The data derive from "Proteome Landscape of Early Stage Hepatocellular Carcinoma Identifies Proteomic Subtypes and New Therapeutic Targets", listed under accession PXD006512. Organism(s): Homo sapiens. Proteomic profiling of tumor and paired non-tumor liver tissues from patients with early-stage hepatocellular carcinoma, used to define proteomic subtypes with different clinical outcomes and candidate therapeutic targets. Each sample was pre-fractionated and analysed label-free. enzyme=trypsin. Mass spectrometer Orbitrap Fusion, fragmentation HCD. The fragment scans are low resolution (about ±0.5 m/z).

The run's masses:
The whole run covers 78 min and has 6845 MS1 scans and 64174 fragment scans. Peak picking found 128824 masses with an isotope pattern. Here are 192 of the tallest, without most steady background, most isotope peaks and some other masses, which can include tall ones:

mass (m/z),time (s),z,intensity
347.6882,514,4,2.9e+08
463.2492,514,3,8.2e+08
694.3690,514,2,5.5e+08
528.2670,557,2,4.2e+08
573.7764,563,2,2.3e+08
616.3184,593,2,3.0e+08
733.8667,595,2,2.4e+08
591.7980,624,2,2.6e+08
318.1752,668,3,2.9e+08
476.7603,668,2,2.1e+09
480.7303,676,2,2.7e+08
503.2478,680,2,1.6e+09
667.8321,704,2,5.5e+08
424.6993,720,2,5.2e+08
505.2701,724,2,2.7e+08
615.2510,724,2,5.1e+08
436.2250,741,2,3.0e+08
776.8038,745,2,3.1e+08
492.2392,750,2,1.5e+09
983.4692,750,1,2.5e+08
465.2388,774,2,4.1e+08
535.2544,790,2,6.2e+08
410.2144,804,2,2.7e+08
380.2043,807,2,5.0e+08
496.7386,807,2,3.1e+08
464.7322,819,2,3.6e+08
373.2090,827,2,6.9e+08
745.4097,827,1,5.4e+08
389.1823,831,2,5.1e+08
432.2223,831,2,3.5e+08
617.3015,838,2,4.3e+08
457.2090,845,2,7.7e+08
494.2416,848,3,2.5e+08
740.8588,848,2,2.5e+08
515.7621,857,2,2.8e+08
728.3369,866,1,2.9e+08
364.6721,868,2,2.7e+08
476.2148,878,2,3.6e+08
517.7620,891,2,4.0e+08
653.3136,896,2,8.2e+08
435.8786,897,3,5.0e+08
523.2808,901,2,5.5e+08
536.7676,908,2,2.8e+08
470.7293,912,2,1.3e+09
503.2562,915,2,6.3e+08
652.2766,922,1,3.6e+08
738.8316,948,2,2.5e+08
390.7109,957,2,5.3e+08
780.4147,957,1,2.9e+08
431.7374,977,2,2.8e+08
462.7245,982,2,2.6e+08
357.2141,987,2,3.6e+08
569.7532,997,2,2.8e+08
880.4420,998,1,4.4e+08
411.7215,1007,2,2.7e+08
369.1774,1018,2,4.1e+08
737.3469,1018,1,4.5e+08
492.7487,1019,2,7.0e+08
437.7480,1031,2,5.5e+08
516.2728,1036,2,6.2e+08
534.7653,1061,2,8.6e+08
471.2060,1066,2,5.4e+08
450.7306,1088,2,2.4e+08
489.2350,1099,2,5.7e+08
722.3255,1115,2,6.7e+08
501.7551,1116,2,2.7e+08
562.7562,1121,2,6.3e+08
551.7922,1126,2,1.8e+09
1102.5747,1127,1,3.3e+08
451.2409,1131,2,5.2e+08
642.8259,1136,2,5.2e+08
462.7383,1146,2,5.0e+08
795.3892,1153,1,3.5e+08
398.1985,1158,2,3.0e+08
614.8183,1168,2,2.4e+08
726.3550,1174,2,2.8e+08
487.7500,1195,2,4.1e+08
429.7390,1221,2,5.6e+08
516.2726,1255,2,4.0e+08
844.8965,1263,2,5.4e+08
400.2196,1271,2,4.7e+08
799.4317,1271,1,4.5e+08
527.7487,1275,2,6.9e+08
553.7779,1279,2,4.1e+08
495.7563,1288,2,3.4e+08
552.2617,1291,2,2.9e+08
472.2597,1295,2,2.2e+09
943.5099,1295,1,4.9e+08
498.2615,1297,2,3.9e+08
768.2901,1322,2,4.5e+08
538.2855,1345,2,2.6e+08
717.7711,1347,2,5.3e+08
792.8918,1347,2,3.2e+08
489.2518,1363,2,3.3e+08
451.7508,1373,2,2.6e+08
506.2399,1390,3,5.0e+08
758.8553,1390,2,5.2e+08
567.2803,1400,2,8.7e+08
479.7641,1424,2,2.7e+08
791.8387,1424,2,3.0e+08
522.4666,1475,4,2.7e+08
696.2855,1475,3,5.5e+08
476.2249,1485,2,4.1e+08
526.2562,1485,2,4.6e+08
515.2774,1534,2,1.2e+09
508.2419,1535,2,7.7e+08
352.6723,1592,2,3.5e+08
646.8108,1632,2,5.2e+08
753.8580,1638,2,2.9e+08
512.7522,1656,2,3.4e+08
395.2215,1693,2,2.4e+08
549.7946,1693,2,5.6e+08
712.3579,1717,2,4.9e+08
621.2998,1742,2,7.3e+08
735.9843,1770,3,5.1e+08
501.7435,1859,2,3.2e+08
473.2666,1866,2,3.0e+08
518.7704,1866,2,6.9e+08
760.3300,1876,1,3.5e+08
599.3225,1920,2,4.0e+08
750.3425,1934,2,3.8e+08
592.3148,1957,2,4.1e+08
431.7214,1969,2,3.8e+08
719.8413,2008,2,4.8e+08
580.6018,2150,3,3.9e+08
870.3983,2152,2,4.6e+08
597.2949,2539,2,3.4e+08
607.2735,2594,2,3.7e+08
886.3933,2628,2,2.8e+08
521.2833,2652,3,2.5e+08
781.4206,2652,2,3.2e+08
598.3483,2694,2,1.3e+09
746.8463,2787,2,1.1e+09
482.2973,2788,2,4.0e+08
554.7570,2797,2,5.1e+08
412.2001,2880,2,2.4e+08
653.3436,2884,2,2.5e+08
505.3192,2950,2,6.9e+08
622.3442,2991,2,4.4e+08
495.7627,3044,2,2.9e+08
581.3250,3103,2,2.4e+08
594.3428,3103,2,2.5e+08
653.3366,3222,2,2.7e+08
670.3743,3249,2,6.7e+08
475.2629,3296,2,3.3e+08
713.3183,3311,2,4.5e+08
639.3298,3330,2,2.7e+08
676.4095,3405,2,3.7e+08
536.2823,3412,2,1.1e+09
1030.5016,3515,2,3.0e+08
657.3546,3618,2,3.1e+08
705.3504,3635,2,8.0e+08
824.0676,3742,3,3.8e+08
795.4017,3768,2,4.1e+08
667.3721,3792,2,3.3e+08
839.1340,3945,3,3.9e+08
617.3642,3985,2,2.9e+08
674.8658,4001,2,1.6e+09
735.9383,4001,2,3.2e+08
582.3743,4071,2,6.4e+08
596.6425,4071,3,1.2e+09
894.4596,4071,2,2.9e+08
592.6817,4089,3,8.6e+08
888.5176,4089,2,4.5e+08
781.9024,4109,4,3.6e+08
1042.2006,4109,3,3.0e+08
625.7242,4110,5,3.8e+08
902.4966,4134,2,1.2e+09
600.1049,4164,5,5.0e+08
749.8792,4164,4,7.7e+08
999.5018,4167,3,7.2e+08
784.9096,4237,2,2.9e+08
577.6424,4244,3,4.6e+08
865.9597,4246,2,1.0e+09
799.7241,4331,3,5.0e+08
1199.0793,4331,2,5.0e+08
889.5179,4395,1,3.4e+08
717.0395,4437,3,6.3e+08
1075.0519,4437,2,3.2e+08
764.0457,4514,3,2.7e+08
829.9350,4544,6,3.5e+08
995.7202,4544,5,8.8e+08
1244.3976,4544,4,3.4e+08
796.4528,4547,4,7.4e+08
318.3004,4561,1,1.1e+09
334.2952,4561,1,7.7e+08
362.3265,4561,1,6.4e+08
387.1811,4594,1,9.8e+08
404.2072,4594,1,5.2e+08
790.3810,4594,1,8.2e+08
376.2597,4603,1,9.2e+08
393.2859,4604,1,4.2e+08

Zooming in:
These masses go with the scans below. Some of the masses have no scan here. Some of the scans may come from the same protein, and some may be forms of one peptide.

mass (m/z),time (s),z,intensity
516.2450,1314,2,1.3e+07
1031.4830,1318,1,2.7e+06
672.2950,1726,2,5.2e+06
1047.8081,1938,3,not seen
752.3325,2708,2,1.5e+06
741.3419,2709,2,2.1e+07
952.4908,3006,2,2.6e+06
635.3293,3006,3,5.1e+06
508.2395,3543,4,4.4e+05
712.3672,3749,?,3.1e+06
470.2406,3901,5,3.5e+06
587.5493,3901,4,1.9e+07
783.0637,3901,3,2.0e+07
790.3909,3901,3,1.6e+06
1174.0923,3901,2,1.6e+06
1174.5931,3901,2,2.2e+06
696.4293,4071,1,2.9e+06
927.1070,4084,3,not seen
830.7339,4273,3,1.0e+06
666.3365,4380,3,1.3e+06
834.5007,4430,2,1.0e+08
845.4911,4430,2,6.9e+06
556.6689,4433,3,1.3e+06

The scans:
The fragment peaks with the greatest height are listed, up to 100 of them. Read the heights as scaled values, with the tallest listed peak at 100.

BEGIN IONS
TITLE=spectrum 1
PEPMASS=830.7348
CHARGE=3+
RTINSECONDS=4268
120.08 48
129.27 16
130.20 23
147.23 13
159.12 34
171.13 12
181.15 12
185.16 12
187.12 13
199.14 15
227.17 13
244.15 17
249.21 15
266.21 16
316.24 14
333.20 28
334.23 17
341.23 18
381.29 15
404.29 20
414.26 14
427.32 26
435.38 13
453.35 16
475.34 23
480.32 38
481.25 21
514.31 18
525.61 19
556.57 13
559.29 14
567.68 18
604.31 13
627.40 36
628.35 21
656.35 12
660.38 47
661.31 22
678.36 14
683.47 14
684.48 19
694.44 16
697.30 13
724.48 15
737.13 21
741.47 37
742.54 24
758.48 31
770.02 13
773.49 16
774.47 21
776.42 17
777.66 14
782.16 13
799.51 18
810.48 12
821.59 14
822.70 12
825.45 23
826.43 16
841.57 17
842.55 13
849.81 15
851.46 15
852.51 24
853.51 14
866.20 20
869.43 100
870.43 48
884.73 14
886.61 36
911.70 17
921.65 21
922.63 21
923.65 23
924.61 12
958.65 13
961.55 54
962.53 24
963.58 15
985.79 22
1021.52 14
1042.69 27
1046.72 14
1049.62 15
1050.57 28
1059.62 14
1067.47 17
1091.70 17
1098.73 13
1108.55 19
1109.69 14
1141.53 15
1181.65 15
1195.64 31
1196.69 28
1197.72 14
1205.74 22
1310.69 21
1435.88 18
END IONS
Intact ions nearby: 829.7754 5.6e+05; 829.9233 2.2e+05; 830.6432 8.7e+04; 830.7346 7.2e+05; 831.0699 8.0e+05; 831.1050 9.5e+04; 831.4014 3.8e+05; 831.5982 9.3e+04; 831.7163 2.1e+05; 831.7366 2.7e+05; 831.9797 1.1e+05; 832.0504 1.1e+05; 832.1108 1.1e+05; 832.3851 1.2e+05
Peptide matches:
* HQDVFNQPTLN[+0.9840]SFMGLGQAAWK (0.90)
From: Fumarylacetoacetase (FAH, P16930)
Interpreted peaks:
  869.43 b7
  961.55 y9
  120.08 imm F
  870.43 b7 M+1
  660.38 y6
  480.32 b4
  741.47 b6
  627.40 b5
  159.12 imm W
  1195.64 y11
  1196.69 y11 M+1
  333.20 y2
  962.53 y9 M+1
  475.34 y4
  661.31 y6 M+1
  1310.69 y12
  404.29 y3
  1108.55 y10
  1067.47 b9
  773.49 y7
  266.21 b2
  851.46 b7-H2O
  381.29 b3
  316.24 y2-NH3
  1109.69 y10 M+1
  435.38 b7^2
  147.23 y1

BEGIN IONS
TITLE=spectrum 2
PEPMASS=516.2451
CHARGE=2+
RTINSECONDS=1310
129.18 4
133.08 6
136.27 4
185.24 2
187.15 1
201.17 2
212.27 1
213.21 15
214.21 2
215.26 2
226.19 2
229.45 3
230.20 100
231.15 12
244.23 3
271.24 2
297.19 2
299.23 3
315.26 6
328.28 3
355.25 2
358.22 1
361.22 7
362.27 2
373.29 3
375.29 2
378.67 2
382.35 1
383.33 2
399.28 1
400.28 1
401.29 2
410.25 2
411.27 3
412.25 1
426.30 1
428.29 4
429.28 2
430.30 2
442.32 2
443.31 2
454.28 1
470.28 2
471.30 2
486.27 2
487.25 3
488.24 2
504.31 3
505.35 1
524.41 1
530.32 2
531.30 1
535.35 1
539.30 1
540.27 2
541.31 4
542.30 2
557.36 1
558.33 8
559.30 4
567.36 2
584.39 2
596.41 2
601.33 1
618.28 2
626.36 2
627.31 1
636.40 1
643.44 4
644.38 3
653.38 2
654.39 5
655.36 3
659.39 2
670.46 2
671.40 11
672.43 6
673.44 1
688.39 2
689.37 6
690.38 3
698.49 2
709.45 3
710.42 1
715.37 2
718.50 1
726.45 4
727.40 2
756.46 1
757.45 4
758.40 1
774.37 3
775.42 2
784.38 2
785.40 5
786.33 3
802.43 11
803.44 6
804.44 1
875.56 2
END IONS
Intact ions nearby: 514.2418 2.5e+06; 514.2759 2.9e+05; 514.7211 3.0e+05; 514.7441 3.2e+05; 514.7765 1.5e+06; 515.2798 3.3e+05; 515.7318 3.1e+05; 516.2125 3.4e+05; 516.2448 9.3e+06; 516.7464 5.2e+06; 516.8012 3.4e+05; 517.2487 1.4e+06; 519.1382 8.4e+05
Peptide matches:
* DKENALMPN (0.99)
From: Fumarylacetoacetase (FAH, P16930)
Interpreted peaks:
  230.20 y2
  213.21 y2-NH3
  671.40 b6
  802.43 b7
  558.33 b5
  361.22 y3
  672.43 b6 M+1
  803.44 b7 M+1
  133.08 y1
  654.39 b6-NH3
  785.40 b7-NH3
  541.31 b5-NH3
  643.44 a6
  487.25 b4
  786.33 b7-NH3 M+1
  373.29 b3
  244.23 b2
  655.36 b6-NH3 M+1
  355.25 b3-H2O
  653.38 b6-H2O
  226.19 b2-H2O
  784.38 b7-H2O
  542.30 b5-NH3 M+1
  362.27 y3 M+1

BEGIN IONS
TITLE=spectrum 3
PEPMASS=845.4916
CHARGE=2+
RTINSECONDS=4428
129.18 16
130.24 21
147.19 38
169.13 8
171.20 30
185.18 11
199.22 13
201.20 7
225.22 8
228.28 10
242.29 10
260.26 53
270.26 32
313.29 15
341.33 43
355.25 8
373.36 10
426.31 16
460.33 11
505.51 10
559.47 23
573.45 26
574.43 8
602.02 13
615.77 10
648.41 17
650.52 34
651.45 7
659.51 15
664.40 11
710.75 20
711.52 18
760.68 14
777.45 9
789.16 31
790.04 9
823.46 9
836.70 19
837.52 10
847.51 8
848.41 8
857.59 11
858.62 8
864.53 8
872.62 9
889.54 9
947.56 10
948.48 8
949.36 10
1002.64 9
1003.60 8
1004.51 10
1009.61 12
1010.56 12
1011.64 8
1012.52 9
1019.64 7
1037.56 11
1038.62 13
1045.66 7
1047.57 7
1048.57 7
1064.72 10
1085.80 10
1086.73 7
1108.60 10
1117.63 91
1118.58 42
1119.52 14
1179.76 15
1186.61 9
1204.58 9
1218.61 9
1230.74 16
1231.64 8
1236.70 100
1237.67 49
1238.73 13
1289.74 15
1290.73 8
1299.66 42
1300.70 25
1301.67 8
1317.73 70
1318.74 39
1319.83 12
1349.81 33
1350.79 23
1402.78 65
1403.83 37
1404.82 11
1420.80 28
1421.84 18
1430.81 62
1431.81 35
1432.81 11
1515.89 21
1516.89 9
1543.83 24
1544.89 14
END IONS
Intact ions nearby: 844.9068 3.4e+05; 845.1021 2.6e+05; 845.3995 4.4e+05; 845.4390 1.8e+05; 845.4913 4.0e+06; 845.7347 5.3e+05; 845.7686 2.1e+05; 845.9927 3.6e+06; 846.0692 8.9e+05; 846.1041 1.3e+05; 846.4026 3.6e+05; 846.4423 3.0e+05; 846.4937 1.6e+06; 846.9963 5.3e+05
Peptide matches:
* IGVAIGDQILDLSIIK with a sodium ion in place of a proton (+21.982 Da); the site is not settled (0.90)
From: Fumarylacetoacetase (FAH, P16930)
Interpreted peaks:
  1236.70 y11
  1117.63 b11
  1317.73 b13
  1430.81 b14
  260.26 y2
  1237.67 y11 M+1
  341.33 b4
  1299.66 b13-H2O
  1118.58 b11 M+1
  1318.74 b13 M+1
  147.19 y1
  1431.81 b14 M+1
  1349.81 y12
  270.26 b3
  789.16 y15^2
  171.20 b2
  1420.80 y13
  573.45 y5
  1543.83 b15
  1350.79 y12 M+1
  1515.89 a15
  836.70 parent-H2O^2
  1421.84 y13 M+1
  129.18 y1-H2O
  1230.74 b12
  426.31 a5
  1289.74 a13
  313.29 a4
  1179.76 y10
  760.68 y14^2
  1544.89 b15 M+1
  460.33 y4
  373.36 y3
  1064.72 y9
  242.29 a3 or y2-H2O
  823.46 y7
  574.43 y5 M+1
  1231.64 b12 M+1
  355.25 y3-H2O
  1047.57 y9-NH3

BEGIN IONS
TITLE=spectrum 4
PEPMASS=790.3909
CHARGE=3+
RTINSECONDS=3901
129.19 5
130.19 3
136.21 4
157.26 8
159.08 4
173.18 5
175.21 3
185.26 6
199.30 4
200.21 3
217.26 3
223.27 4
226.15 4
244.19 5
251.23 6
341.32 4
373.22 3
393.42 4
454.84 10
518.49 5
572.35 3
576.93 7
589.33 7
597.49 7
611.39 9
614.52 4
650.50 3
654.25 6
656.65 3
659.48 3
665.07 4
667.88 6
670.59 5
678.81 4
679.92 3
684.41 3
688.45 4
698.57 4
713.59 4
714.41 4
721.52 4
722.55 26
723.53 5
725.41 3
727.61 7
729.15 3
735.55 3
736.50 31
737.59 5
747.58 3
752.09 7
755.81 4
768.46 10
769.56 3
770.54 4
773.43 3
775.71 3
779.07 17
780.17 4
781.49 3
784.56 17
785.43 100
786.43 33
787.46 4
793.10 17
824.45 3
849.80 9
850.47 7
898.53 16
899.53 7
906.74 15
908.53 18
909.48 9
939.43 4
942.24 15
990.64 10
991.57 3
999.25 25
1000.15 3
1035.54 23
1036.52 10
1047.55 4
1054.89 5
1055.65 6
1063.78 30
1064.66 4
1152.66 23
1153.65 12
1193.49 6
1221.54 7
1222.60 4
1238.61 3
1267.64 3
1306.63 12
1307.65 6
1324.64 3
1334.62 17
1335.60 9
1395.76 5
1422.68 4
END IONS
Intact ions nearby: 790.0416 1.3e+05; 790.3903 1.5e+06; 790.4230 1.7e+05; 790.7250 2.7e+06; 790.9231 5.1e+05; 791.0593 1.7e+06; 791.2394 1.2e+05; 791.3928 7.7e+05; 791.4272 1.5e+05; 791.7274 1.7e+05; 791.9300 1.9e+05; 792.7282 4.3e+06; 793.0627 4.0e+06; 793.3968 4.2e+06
Peptide matches: no peptide assigned

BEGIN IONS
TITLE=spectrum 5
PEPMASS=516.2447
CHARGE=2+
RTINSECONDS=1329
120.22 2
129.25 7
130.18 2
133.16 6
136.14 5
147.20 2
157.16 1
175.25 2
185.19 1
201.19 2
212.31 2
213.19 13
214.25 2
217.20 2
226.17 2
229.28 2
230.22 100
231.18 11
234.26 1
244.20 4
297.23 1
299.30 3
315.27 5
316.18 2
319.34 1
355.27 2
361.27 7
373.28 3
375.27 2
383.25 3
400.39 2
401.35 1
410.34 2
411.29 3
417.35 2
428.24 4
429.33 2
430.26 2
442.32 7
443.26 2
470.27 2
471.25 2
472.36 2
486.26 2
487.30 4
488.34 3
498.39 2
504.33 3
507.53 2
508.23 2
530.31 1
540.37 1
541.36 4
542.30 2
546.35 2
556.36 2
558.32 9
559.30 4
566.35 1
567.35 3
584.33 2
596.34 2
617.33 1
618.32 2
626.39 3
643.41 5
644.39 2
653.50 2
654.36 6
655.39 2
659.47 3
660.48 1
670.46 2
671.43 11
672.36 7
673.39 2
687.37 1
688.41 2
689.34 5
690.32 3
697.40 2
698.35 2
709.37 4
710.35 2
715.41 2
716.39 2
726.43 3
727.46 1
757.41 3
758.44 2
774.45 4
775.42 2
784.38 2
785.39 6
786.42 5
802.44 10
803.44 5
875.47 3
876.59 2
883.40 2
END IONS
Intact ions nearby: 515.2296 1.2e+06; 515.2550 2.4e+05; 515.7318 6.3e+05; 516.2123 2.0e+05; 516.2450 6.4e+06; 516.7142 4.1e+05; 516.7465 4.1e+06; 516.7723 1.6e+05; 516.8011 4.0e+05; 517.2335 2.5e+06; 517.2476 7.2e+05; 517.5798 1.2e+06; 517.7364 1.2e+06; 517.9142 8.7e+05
The same precursor as scan 2 and at about the same time. Recurring here: scan 2's b3, b4, b5, b6, b7, y1, y2 and y3.
Peptide matches:
* DKENALMPN (0.99)
From: Fumarylacetoacetase (FAH, P16930)
Interpreted peaks:
  230.22 y2
  213.19 y2-NH3
  671.43 b6
  802.44 b7
  558.32 b5
  361.27 y3
  785.39 b7-NH3
  133.16 y1
  654.36 b6-NH3
  803.44 b7 M+1
  643.41 a6
  559.30 b5 M+1
  541.36 b5-NH3
  487.30 b4
  774.45 a7
  244.20 b2
  659.47 y6
  373.28 b3
  355.27 b3-H2O
  470.27 b4-NH3
  655.39 b6-NH3 M+1
  784.38 b7-H2O
  226.17 b2-H2O
  660.48 y6 M+1

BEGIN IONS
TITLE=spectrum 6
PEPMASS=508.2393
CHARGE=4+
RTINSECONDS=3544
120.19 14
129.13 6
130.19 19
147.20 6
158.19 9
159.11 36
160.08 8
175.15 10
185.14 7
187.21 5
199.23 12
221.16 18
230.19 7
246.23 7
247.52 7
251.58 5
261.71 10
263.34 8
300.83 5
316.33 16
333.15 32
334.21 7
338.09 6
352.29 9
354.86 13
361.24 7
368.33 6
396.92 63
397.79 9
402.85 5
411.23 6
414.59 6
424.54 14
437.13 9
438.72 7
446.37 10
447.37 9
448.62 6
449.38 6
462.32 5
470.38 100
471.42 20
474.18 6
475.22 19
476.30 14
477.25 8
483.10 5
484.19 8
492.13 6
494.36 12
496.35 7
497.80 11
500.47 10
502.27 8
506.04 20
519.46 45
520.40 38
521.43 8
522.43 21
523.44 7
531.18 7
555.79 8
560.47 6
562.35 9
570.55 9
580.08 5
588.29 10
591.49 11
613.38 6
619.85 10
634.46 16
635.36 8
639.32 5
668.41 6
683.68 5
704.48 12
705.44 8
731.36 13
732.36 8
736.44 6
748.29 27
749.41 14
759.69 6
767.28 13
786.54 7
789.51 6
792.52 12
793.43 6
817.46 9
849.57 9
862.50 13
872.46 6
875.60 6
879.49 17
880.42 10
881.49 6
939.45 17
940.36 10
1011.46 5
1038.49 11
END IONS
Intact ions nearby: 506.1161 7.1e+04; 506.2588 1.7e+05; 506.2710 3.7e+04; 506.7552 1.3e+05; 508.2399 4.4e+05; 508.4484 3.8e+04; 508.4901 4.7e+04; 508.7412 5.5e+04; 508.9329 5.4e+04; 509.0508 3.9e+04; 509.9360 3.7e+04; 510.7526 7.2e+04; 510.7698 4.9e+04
Peptide matches:
* AHEHIFGM[+15.9949]VLMNDWSAR (0.95)
From: Fumarylacetoacetase (FAH, P16930)
Interpreted peaks:
  470.38 b8^2
  396.92 b7^2
  519.46 y4
  159.11 imm W
  333.15 y3
  748.29 y6
  475.22 b4
  879.49 y7
  939.45 b8
  634.46 y5
  120.19 imm F
  749.41 y6 M+1
  731.36 y6-NH3
  792.52 b7
  1038.49 b9
  175.15 y1
  880.42 y7 M+1
  619.85 y10^2
  940.36 b8 M+1
  588.29 b5
  849.57 b14^2
  502.27 y4-NH3
  635.36 y5 M+1
  732.36 y6-NH3 M+1
  246.23 y2
  793.43 b7 M+1
  338.09 b3

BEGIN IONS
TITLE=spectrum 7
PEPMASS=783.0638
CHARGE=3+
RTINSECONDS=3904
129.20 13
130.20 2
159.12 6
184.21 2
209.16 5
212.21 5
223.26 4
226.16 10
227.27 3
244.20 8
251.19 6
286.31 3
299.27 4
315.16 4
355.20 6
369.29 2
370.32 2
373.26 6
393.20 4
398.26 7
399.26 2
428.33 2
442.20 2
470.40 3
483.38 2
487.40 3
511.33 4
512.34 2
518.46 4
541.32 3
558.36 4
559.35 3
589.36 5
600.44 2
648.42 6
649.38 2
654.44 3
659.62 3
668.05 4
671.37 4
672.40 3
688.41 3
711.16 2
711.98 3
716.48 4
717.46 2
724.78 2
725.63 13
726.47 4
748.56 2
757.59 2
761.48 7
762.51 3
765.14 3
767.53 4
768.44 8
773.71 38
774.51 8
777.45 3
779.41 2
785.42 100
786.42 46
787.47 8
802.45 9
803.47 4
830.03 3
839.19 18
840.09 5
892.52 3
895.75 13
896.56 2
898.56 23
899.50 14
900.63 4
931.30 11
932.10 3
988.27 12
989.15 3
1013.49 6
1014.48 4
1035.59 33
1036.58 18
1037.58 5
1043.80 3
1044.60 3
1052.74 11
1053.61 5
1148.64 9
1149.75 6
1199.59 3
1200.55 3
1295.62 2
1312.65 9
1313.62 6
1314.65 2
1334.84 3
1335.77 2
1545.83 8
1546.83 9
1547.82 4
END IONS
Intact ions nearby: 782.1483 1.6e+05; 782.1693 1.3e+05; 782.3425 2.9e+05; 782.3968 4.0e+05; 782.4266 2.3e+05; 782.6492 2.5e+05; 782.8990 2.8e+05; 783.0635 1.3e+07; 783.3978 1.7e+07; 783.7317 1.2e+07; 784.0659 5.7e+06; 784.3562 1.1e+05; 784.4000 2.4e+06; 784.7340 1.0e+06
Against scan 2, this peptide measures about 1315.69 Da heavier. Recurring here: scan 2's b2, b3, b4, b5 and b7. Moved by the same mass: that scan's y2 to 1545.83 (y13 here).
Peptide matches:
* DKENALMPNWLHLPVGYHGR (0.99)
From: Fumarylacetoacetase (FAH, P16930)
Interpreted peaks:
  785.42 y7
  786.42 y7 M+1
  773.71 y13^2
  1035.59 y9
  898.56 y8
  1036.58 y9 M+1
  839.19 y14^2
  725.63 b12^2
  895.75 y15^2
  988.27 y17^2
  931.30 y16^2
  1052.74 y18^2
  226.16 b2-H2O
  1312.65 b11
  1148.64 y10
  802.45 b7
  1546.83 y13 M+1
  244.20 b2
  1545.83 y13
  768.44 y7-NH3
  159.12 imm W
  1313.62 b11 M+1
  373.26 b3
  1149.75 y10 M+1
  1013.49 b9
  355.20 b3-H2O
  589.36 y5
  558.36 b5
  803.47 b7 M+1
  668.05 y11^2
  1014.48 b9 M+1
  688.41 y6
  1199.59 b10
  1334.84 y11
  1200.55 b10 M+1
  487.40 b4
  369.29 y3
  1335.77 y11 M+1
  1295.62 b11-NH3

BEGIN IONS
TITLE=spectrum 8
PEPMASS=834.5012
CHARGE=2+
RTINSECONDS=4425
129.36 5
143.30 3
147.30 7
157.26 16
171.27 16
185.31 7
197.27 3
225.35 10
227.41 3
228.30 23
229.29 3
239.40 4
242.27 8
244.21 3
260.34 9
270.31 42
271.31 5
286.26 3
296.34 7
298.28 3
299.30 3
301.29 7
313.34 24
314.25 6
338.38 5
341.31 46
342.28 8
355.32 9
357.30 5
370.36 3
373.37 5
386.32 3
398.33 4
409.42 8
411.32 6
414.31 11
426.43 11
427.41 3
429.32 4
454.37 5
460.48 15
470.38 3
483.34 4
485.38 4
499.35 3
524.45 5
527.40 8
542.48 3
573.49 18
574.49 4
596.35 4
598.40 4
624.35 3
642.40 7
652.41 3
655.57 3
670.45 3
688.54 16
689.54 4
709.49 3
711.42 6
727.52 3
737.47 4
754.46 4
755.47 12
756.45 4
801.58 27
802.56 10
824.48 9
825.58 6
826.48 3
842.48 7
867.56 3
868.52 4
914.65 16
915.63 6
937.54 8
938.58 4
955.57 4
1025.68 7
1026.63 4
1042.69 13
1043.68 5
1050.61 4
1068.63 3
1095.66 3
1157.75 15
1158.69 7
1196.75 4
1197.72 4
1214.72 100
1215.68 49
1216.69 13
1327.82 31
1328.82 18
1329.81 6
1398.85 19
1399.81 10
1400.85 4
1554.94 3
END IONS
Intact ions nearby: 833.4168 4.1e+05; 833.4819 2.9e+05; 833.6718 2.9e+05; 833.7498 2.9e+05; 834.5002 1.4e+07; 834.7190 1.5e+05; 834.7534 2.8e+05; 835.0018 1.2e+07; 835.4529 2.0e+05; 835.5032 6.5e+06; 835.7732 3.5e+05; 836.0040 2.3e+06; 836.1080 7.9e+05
Against scan 3, the neutral mass is about 21.98 Da lighter. The peaks in common include that scan's b2, b3, b4, y1, y2, y3, y4 and y5. Shifted by that mass: that scan's b11 to 1095.66, y7 to 801.58, y9 to 1042.69, y10 to 1157.75, y11 to 1214.72.
Peptide matches:
* IGVAIGDQILDLSIIK (0.99)
From: Fumarylacetoacetase (FAH, P16930)
Interpreted peaks:
  1214.72 y11
  1215.68 y11 M+1
  341.31 b4
  270.31 b3
  1327.82 y12
  801.58 y7
  313.34 a4
  1398.85 y13
  1328.82 y12 M+1
  573.49 y5
  171.27 b2
  688.54 y6
  914.65 y8
  460.48 y4
  1157.75 y10
  1042.69 y9
  426.43 a5
  1399.81 y13 M+1
  802.56 y7 M+1
  260.34 y2
  355.32 y3-H2O
  242.27 a3 or y2-H2O
  1158.69 y10 M+1
  1025.68 y9-NH3
  147.30 y1
  915.63 y8 M+1
  1043.68 y9 M+1
  373.37 y3
  454.37 b5
  689.54 y6 M+1
  483.34 a6
  574.49 y5 M+1
  754.46 b8
  1197.72 y11-NH3
  598.40 a7
  1196.75 y11-H2O
  1026.63 y9-NH3 M+1
  737.47 b8-NH3
  1095.66 b11
  867.56 b9
  670.45 y6-H2O
  1554.94 y15
  143.30 a2

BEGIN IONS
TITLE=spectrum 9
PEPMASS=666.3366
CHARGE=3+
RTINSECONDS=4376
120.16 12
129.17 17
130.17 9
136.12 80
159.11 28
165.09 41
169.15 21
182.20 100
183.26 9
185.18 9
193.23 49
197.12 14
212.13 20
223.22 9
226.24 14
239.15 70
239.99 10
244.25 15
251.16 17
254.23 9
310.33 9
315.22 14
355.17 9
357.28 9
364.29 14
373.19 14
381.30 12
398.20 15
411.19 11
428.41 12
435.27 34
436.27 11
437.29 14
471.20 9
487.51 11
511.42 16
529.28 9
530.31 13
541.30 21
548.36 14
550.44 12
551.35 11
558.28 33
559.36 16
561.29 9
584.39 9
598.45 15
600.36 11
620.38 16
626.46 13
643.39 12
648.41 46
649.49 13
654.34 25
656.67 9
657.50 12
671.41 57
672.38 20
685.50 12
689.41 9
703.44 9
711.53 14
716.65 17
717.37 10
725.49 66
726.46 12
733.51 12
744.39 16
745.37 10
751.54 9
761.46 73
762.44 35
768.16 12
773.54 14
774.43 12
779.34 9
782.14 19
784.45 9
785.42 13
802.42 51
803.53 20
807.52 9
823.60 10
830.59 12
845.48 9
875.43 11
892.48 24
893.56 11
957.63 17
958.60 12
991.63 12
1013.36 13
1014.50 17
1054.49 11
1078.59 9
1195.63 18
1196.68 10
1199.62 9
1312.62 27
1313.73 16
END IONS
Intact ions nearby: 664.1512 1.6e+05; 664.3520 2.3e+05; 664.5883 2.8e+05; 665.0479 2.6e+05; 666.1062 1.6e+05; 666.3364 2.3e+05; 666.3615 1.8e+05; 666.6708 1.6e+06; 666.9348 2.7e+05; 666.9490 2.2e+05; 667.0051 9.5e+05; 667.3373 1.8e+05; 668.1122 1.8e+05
Against scan 7, this peptide measures about 350.18 Da lighter. Recurring here: scan 7's b3, b5, b7, b10, b11 and b12^2. Shifted by that mass: that scan's y5 to 239.15 (y2 here), y7 to 435.27 (y4 here), y8 to 548.36 (y5 here), y9 to 685.50 (y6 here), y13 to 1195.63 (y10 here).
Peptide matches:
* DKENALMPNWLHLPVGY (0.99)
From: Fumarylacetoacetase (FAH, P16930)
Interpreted peaks:
  182.20 y1
  136.12 imm Y
  239.15 y2
  725.49 b12^2
  671.41 b6
  802.42 b7
  435.27 y4
  558.28 b5
  159.11 imm W
  1312.62 b11
  654.34 b6-NH3
  803.53 b7 M+1
  672.38 b6 M+1
  782.14 b13^2
  1195.63 y10
  559.36 b5 M+1
  1313.73 b11 M+1
  598.45 y10^2
  244.25 b2 or b4^2
  548.36 y5
  373.19 b3
  530.31 y5-H2O or a5
  785.42 b7-NH3
  685.50 y6
  830.59 b14^2
  643.39 a6
  600.36 b10^2
  436.27 y4 M+1
  1196.68 y10 M+1
  355.17 b3-H2O
  784.45 b7-H2O
  1199.62 b10

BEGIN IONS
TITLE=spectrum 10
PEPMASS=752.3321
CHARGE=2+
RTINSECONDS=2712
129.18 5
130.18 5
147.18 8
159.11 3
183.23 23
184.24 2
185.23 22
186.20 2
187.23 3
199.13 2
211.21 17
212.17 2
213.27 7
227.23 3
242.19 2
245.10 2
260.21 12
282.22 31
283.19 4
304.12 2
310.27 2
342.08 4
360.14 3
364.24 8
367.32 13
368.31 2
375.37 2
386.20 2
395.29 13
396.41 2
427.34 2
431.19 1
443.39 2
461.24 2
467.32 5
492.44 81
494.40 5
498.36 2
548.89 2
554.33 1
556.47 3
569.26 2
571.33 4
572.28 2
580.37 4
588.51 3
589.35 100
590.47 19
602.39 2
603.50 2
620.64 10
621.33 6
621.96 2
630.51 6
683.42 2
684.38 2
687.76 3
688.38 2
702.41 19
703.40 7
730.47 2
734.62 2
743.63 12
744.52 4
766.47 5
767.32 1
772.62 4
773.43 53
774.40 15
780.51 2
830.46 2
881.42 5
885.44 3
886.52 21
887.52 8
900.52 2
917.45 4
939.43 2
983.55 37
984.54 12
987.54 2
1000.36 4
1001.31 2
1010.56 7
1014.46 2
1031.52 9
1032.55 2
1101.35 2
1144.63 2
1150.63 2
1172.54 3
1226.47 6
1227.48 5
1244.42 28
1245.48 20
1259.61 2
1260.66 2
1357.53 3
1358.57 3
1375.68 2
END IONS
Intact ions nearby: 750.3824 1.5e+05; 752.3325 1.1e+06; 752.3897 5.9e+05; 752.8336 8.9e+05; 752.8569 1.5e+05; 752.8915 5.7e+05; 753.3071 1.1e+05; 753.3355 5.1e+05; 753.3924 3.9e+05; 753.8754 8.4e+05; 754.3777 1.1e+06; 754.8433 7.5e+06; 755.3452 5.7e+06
Peptide matches:
* EDDLNSFNATDLK and a sodium ion in place of a proton (+21.982 Da), position not fixed by the fragments (0.40)
From: Leukotriene A-4 hydrolase (LTA4H, P09960), if the peptide is right
Interpreted peaks:
  1244.42 b11
  1245.48 b11 M+1
  260.21 y2
  743.63 parent-H2O^2
  1031.52 y9
  147.18 y1
  1226.47 b11-H2O
  630.51 y11^2
  129.18 y1-H2O
  342.08 b3-H2O
  360.14 b3
  227.23 b2-H2O
  1032.55 y9 M+1

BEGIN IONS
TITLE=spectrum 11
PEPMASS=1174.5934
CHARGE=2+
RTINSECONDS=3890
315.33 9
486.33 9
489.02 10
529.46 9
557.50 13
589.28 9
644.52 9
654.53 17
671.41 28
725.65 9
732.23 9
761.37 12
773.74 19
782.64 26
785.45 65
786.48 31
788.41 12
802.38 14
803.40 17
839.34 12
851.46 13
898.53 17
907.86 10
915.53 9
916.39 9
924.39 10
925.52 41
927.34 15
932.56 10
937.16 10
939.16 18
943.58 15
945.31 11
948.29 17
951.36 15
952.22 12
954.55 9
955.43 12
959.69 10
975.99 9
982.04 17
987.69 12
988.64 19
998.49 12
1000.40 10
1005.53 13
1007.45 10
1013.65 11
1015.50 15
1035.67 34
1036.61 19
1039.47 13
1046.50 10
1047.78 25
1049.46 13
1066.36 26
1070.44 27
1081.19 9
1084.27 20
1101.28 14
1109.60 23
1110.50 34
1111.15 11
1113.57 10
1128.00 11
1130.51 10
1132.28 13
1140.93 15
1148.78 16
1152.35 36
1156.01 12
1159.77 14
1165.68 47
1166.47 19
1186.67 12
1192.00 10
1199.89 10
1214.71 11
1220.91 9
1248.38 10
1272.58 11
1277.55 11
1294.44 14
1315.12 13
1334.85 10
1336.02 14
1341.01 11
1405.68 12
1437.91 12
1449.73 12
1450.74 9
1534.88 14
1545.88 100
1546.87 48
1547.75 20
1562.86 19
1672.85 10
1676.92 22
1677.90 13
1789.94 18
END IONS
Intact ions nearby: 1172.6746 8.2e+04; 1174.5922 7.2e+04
Peptide matches:
* DKENALMPNWLHLPVGYHGR isolated at M+1 (0.99)
From: Fumarylacetoacetase (FAH, P16930)
Interpreted peaks:
  1545.88 y13
  785.45 y7
  1546.87 y13 M+1
  1035.67 y9
  786.48 y7 M+1
  671.41 b6
  1676.92 y14
  1036.61 y9 M+1
  1562.86 b13
  1789.94 y15
  898.53 y8
  1148.78 y10
  1534.88 a13
  802.38 b7
  1677.90 y14 M+1
  1449.73 b12
  1013.65 b9
  1334.85 y11
  589.28 y5
  1450.74 b12 M+1

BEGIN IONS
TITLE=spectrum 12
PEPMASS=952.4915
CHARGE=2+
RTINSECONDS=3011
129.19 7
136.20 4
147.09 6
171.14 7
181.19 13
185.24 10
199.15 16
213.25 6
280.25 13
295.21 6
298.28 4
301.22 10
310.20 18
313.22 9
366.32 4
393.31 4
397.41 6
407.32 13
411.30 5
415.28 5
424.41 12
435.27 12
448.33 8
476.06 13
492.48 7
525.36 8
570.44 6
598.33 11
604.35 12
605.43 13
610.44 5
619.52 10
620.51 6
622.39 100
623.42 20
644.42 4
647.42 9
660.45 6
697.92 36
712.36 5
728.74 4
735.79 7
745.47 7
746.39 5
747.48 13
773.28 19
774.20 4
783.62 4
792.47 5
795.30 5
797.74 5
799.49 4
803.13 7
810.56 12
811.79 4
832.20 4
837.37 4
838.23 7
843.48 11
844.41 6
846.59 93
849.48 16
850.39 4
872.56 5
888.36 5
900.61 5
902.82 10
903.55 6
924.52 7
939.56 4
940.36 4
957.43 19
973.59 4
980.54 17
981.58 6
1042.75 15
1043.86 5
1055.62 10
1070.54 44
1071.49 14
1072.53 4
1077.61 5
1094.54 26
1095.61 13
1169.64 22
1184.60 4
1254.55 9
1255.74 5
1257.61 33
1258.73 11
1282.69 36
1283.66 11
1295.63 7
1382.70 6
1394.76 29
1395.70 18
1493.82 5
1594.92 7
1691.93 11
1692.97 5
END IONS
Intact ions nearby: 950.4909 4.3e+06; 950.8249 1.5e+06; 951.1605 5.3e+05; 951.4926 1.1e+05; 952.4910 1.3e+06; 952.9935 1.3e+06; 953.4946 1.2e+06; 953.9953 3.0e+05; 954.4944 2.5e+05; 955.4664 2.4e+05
Peptide matches:
* VLPTVHYNMGGIPTNYK (0.99)
From: Succinate dehydrogenase [ubiquinone] flavoprotein subunit, mitochondrial (SDHA, P31040)
Interpreted peaks:
  622.39 y5
  846.59 y15^2
  697.92 y12^2
  1282.69 b12
  1257.61 y11
  1394.76 y12
  1094.54 y10
  1169.64 b11
  623.42 y5 M+1
  310.20 y2 or b3
  1395.70 y12 M+1
  980.54 y9
  849.48 y8
  407.32 y3-NH3
  747.48 y13^2
  604.35 y5-H2O
  810.56 b7
  424.41 y3
  1691.93 y15
  1283.66 b12 M+1
  1258.73 y11 M+1
  1055.62 b9
  619.52 a6
  185.24 a2
  647.42 b6
  525.36 y4
  924.52 b8
  492.48 b5-H2O
  129.19 y1-H2O
  147.09 y1
  213.25 b2
  981.58 y9 M+1
  1077.61 y10-NH3
  1692.97 y15 M+1
  411.30 b4
  1493.82 y13
  136.20 imm Y
  850.39 y8 M+1
  393.31 b4-H2O

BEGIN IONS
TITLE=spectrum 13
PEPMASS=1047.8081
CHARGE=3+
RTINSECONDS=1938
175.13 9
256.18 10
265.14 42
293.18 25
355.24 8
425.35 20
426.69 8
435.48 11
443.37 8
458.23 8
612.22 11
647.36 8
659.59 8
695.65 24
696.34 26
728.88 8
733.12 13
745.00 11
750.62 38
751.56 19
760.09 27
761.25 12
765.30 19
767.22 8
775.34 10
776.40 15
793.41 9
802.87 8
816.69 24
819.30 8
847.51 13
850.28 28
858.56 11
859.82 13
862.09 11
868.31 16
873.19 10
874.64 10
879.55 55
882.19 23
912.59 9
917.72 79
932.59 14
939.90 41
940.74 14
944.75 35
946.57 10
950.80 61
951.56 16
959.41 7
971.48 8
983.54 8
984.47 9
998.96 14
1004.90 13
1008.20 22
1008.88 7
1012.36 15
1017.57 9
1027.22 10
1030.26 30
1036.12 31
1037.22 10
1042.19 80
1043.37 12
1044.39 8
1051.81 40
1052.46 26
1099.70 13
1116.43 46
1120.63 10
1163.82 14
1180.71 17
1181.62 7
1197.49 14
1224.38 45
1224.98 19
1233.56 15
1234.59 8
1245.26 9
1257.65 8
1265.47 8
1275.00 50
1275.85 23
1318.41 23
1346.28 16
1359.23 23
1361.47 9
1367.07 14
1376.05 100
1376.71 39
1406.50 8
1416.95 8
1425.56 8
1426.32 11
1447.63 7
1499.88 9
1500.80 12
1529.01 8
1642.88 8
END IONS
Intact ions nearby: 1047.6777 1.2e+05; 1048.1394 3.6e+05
Peptide matches:
* EYVN[+0.9840]STSEESHDEDEIRPVQQQDLHR (0.30)
* EYVNSTSEESHDEDEIRPVQQ[+0.9840]QDLHR (0.15)
* EYVNSTSEESHDEDEIRPVQ[+0.9840]QQDLHR (0.15)
* EYVNSTSEESHDEDEIRPVQQQ[+0.9840]DLHR (0.15)
The doubt is over which residue is modified.
From: Outer mitochondrial transmembrane helix translocase (ATAD1, Q8NBU5), if the peptide is right
Interpreted peaks for the leading candidate:
  1376.05 y23^2
  1042.19 parent-H2O^3
  917.72 y23^3
  950.80 y24^3
  879.55 y22^3
  1275.00 y21^2
  1116.43 y18^2
  1224.38 y20^2
  265.14 a2
  939.90 y15^2
  1051.81 y17^2
  850.28 y21^3
  760.09 y12^2
  293.18 b2
  1359.23 b23^2
  882.19 y14^2
  1318.41 y22^2
  1008.20 y16^2
  425.35 y3
  765.30 b7-NH3
  1180.71 y19^2
  1012.36 a9
  1004.90 y25^3
  1500.80 y12-H2O
  1120.63 y9
  175.13 y1
  1361.47 b12-H2O
  1425.56 y24^2
  1406.50 b24-H2O^2
  1416.95 y24-NH3^2

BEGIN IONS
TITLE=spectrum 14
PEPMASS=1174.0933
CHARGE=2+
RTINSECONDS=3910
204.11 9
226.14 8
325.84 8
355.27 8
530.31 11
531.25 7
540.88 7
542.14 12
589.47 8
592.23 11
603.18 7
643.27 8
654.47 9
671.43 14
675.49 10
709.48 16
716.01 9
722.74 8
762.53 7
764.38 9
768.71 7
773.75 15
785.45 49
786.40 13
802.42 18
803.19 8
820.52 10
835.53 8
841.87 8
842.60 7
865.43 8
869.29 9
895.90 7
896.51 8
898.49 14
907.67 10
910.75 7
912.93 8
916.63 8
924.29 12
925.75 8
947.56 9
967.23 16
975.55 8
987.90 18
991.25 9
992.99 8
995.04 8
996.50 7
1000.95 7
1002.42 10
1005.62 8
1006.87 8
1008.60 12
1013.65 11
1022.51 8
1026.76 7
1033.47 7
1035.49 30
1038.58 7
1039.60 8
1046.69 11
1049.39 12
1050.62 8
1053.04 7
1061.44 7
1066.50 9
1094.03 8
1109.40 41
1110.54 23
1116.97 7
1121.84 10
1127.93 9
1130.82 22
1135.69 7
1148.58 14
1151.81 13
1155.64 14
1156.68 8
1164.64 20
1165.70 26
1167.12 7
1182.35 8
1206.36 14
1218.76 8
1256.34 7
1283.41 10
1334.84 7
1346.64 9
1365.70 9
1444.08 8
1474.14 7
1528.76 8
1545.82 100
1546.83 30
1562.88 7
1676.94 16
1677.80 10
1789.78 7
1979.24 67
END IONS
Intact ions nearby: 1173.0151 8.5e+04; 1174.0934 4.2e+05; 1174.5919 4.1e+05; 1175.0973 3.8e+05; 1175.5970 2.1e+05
Same neutral mass as scan 7, in a different charge state and at about the same time. The peaks in common include that scan's b9, y5, y7, y8, y9, y10, y11 and y13.
Peptide matches:
* DKENALMPNWLHLPVGYHGR (0.99)
From: Fumarylacetoacetase (FAH, P16930)
Interpreted peaks:
  1545.82 y13
  1979.24 b17
  785.45 y7
  1035.49 y9
  1546.83 y13 M+1
  802.42 b7
  1676.94 y14
  671.43 b6
  1148.58 y10
  898.49 y8
  786.40 y7 M+1
  530.31 a5
  1013.65 b9
  1677.80 y14 M+1
  654.47 b6-NH3
  643.27 a6
  226.14 b2-H2O
  589.47 y5
  355.27 b3-H2O
  1528.76 y13-NH3
  1116.97 y19^2
  1562.88 b13
  996.50 b9-NH3
  1334.84 y11
  1789.78 y15

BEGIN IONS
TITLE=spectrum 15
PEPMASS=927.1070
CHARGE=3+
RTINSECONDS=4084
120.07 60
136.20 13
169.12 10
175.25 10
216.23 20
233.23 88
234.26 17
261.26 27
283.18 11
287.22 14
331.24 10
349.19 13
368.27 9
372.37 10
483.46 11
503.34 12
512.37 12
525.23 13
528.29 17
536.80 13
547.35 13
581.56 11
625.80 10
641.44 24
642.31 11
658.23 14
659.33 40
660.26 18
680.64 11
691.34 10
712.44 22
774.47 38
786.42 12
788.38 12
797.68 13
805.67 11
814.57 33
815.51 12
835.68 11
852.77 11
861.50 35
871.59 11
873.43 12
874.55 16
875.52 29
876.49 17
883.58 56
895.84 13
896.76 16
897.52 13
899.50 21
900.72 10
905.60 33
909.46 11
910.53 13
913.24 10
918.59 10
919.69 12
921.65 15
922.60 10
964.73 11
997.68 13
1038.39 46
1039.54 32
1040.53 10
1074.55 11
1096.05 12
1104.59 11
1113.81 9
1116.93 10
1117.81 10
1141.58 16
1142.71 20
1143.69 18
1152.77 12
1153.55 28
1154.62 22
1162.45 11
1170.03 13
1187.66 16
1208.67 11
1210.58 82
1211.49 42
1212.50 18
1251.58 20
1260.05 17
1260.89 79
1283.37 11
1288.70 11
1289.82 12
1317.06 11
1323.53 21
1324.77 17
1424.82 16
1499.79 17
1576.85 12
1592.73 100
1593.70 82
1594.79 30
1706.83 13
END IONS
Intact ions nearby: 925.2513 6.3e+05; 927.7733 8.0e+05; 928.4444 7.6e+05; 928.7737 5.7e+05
Peptide matches:
* FISQASATMHLPATIGDYTDFYSSR (0.99)
From: Fumarylacetoacetase (FAH, P16930)
Interpreted peaks:
  1592.73 y14
  233.23 a2
  1593.70 y14 M+1
  1210.58 y10
  120.07 imm F
  1038.39 y8 or y18^2
  1211.49 y10 M+1
  659.33 y5
  774.47 y6
  875.52 y7
  1153.55 y9
  261.26 b2
  641.44 y5-H2O
  1154.62 y9 M+1
  1323.53 y11
  660.26 y5 M+1
  1260.05 y23^2 or b23^2
  876.49 y7 M+1
  1187.66 b11
  1424.82 y12
  349.19 y3
  547.35 b5
  136.20 imm Y
  1152.77 y21^2
  512.37 y4
  1074.55 b10
  642.31 y5-H2O M+1
  1317.06 y24^2
  871.59 b17^2
  175.25 y1
  1116.93 y20^2

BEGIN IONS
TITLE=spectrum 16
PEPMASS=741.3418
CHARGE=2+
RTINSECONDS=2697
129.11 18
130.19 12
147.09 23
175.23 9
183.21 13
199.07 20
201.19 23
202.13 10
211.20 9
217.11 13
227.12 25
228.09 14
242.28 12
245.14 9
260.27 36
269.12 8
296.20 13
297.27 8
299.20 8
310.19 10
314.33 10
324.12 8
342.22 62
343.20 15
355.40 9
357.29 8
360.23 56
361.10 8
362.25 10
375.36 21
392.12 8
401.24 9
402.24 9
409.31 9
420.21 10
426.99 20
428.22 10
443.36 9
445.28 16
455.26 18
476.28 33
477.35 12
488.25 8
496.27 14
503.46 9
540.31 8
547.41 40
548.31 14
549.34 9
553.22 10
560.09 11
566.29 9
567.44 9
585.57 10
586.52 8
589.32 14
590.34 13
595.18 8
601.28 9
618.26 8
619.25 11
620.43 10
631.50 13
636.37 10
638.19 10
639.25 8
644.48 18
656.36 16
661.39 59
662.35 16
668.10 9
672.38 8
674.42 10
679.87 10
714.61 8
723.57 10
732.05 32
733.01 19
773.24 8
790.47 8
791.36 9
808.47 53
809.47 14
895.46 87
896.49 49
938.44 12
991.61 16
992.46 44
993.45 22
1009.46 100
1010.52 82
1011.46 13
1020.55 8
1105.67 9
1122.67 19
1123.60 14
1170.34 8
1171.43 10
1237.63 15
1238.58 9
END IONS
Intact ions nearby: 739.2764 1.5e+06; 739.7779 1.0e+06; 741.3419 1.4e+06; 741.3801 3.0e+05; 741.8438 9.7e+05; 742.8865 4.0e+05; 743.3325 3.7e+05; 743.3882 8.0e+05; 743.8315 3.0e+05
Peptide matches:
* EDDLNSFNATDLK (0.99)
From: Leukotriene A-4 hydrolase (LTA4H, P09960)
Interpreted peaks:
  1009.46 y9
  895.46 y8
  1010.52 y9 M+1
  342.22 b3-H2O
  661.39 y6
  360.23 b3
  808.47 y7
  896.49 y8 M+1
  547.41 y5
  260.27 y2
  476.28 y4
  732.05 parent-H2O^2
  227.12 b2-H2O
  147.09 y1
  375.36 y3
  1122.67 y10
  455.26 b4-H2O
  129.11 y1-H2O
  662.35 y6 M+1
  445.28 a4
  656.36 b6-H2O
  1237.63 y11
  809.47 y7 M+1
  548.31 y5 M+1
  1123.60 y10 M+1
  217.11 a2
  477.35 y4 M+1
  242.28 y2-H2O
  674.42 b6
  1238.58 y11 M+1
  245.14 b2
  790.47 y7-H2O
  357.29 y3-H2O
  361.10 b3 M+1

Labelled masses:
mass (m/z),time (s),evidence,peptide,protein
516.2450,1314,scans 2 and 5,DKENALMPN,FAH
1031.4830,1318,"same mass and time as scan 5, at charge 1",DKENALMPN,FAH
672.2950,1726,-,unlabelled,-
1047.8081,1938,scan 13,EYVN[+0.9840]STSEESHDEDEIRPVQQQDLHR (only a guess),"ATAD1, if the peptide is right"
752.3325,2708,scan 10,EDDLNSFNATDLK with a sodium ion in place of a proton (+21.982 Da); the site is not settled (only a guess),"LTA4H, if the peptide is right"
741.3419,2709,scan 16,EDDLNSFNATDLK,LTA4H
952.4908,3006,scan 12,VLPTVHYNMGGIPTNYK,SDHA
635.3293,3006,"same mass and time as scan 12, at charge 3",VLPTVHYNMGGIPTNYK,SDHA
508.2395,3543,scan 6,AHEHIFGM[+15.9949]VLMNDWSAR,FAH
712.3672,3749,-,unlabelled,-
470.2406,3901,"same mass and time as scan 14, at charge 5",DKENALMPNWLHLPVGYHGR,FAH
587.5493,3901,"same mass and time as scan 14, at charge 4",DKENALMPNWLHLPVGYHGR,FAH
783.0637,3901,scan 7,DKENALMPNWLHLPVGYHGR,FAH
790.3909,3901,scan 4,unlabelled,-
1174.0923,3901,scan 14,DKENALMPNWLHLPVGYHGR,FAH
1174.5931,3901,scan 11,DKENALMPNWLHLPVGYHGR isolated at M+1,FAH
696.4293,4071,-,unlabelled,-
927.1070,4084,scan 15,FISQASATMHLPATIGDYTDFYSSR,FAH
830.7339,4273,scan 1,HQDVFNQPTLN[+0.9840]SFMGLGQAAWK,FAH
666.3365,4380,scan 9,DKENALMPNWLHLPVGY,FAH
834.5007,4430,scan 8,IGVAIGDQILDLSIIK,FAH
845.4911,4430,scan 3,IGVAIGDQILDLSIIK + a sodium ion in place of a proton (+21.982 Da) (site open),FAH
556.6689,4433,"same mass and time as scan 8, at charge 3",IGVAIGDQILDLSIIK,FAH

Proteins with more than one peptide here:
- Scans 1, 2, 3, 5, 6, 7, 8, 9, 11, 14 and 15: 7 peptides of Fumarylacetoacetase (FAH, P16930). These scans cover residues 32-47, 58-79, 107-131, 143-162 and 221-237 of its 419 residues.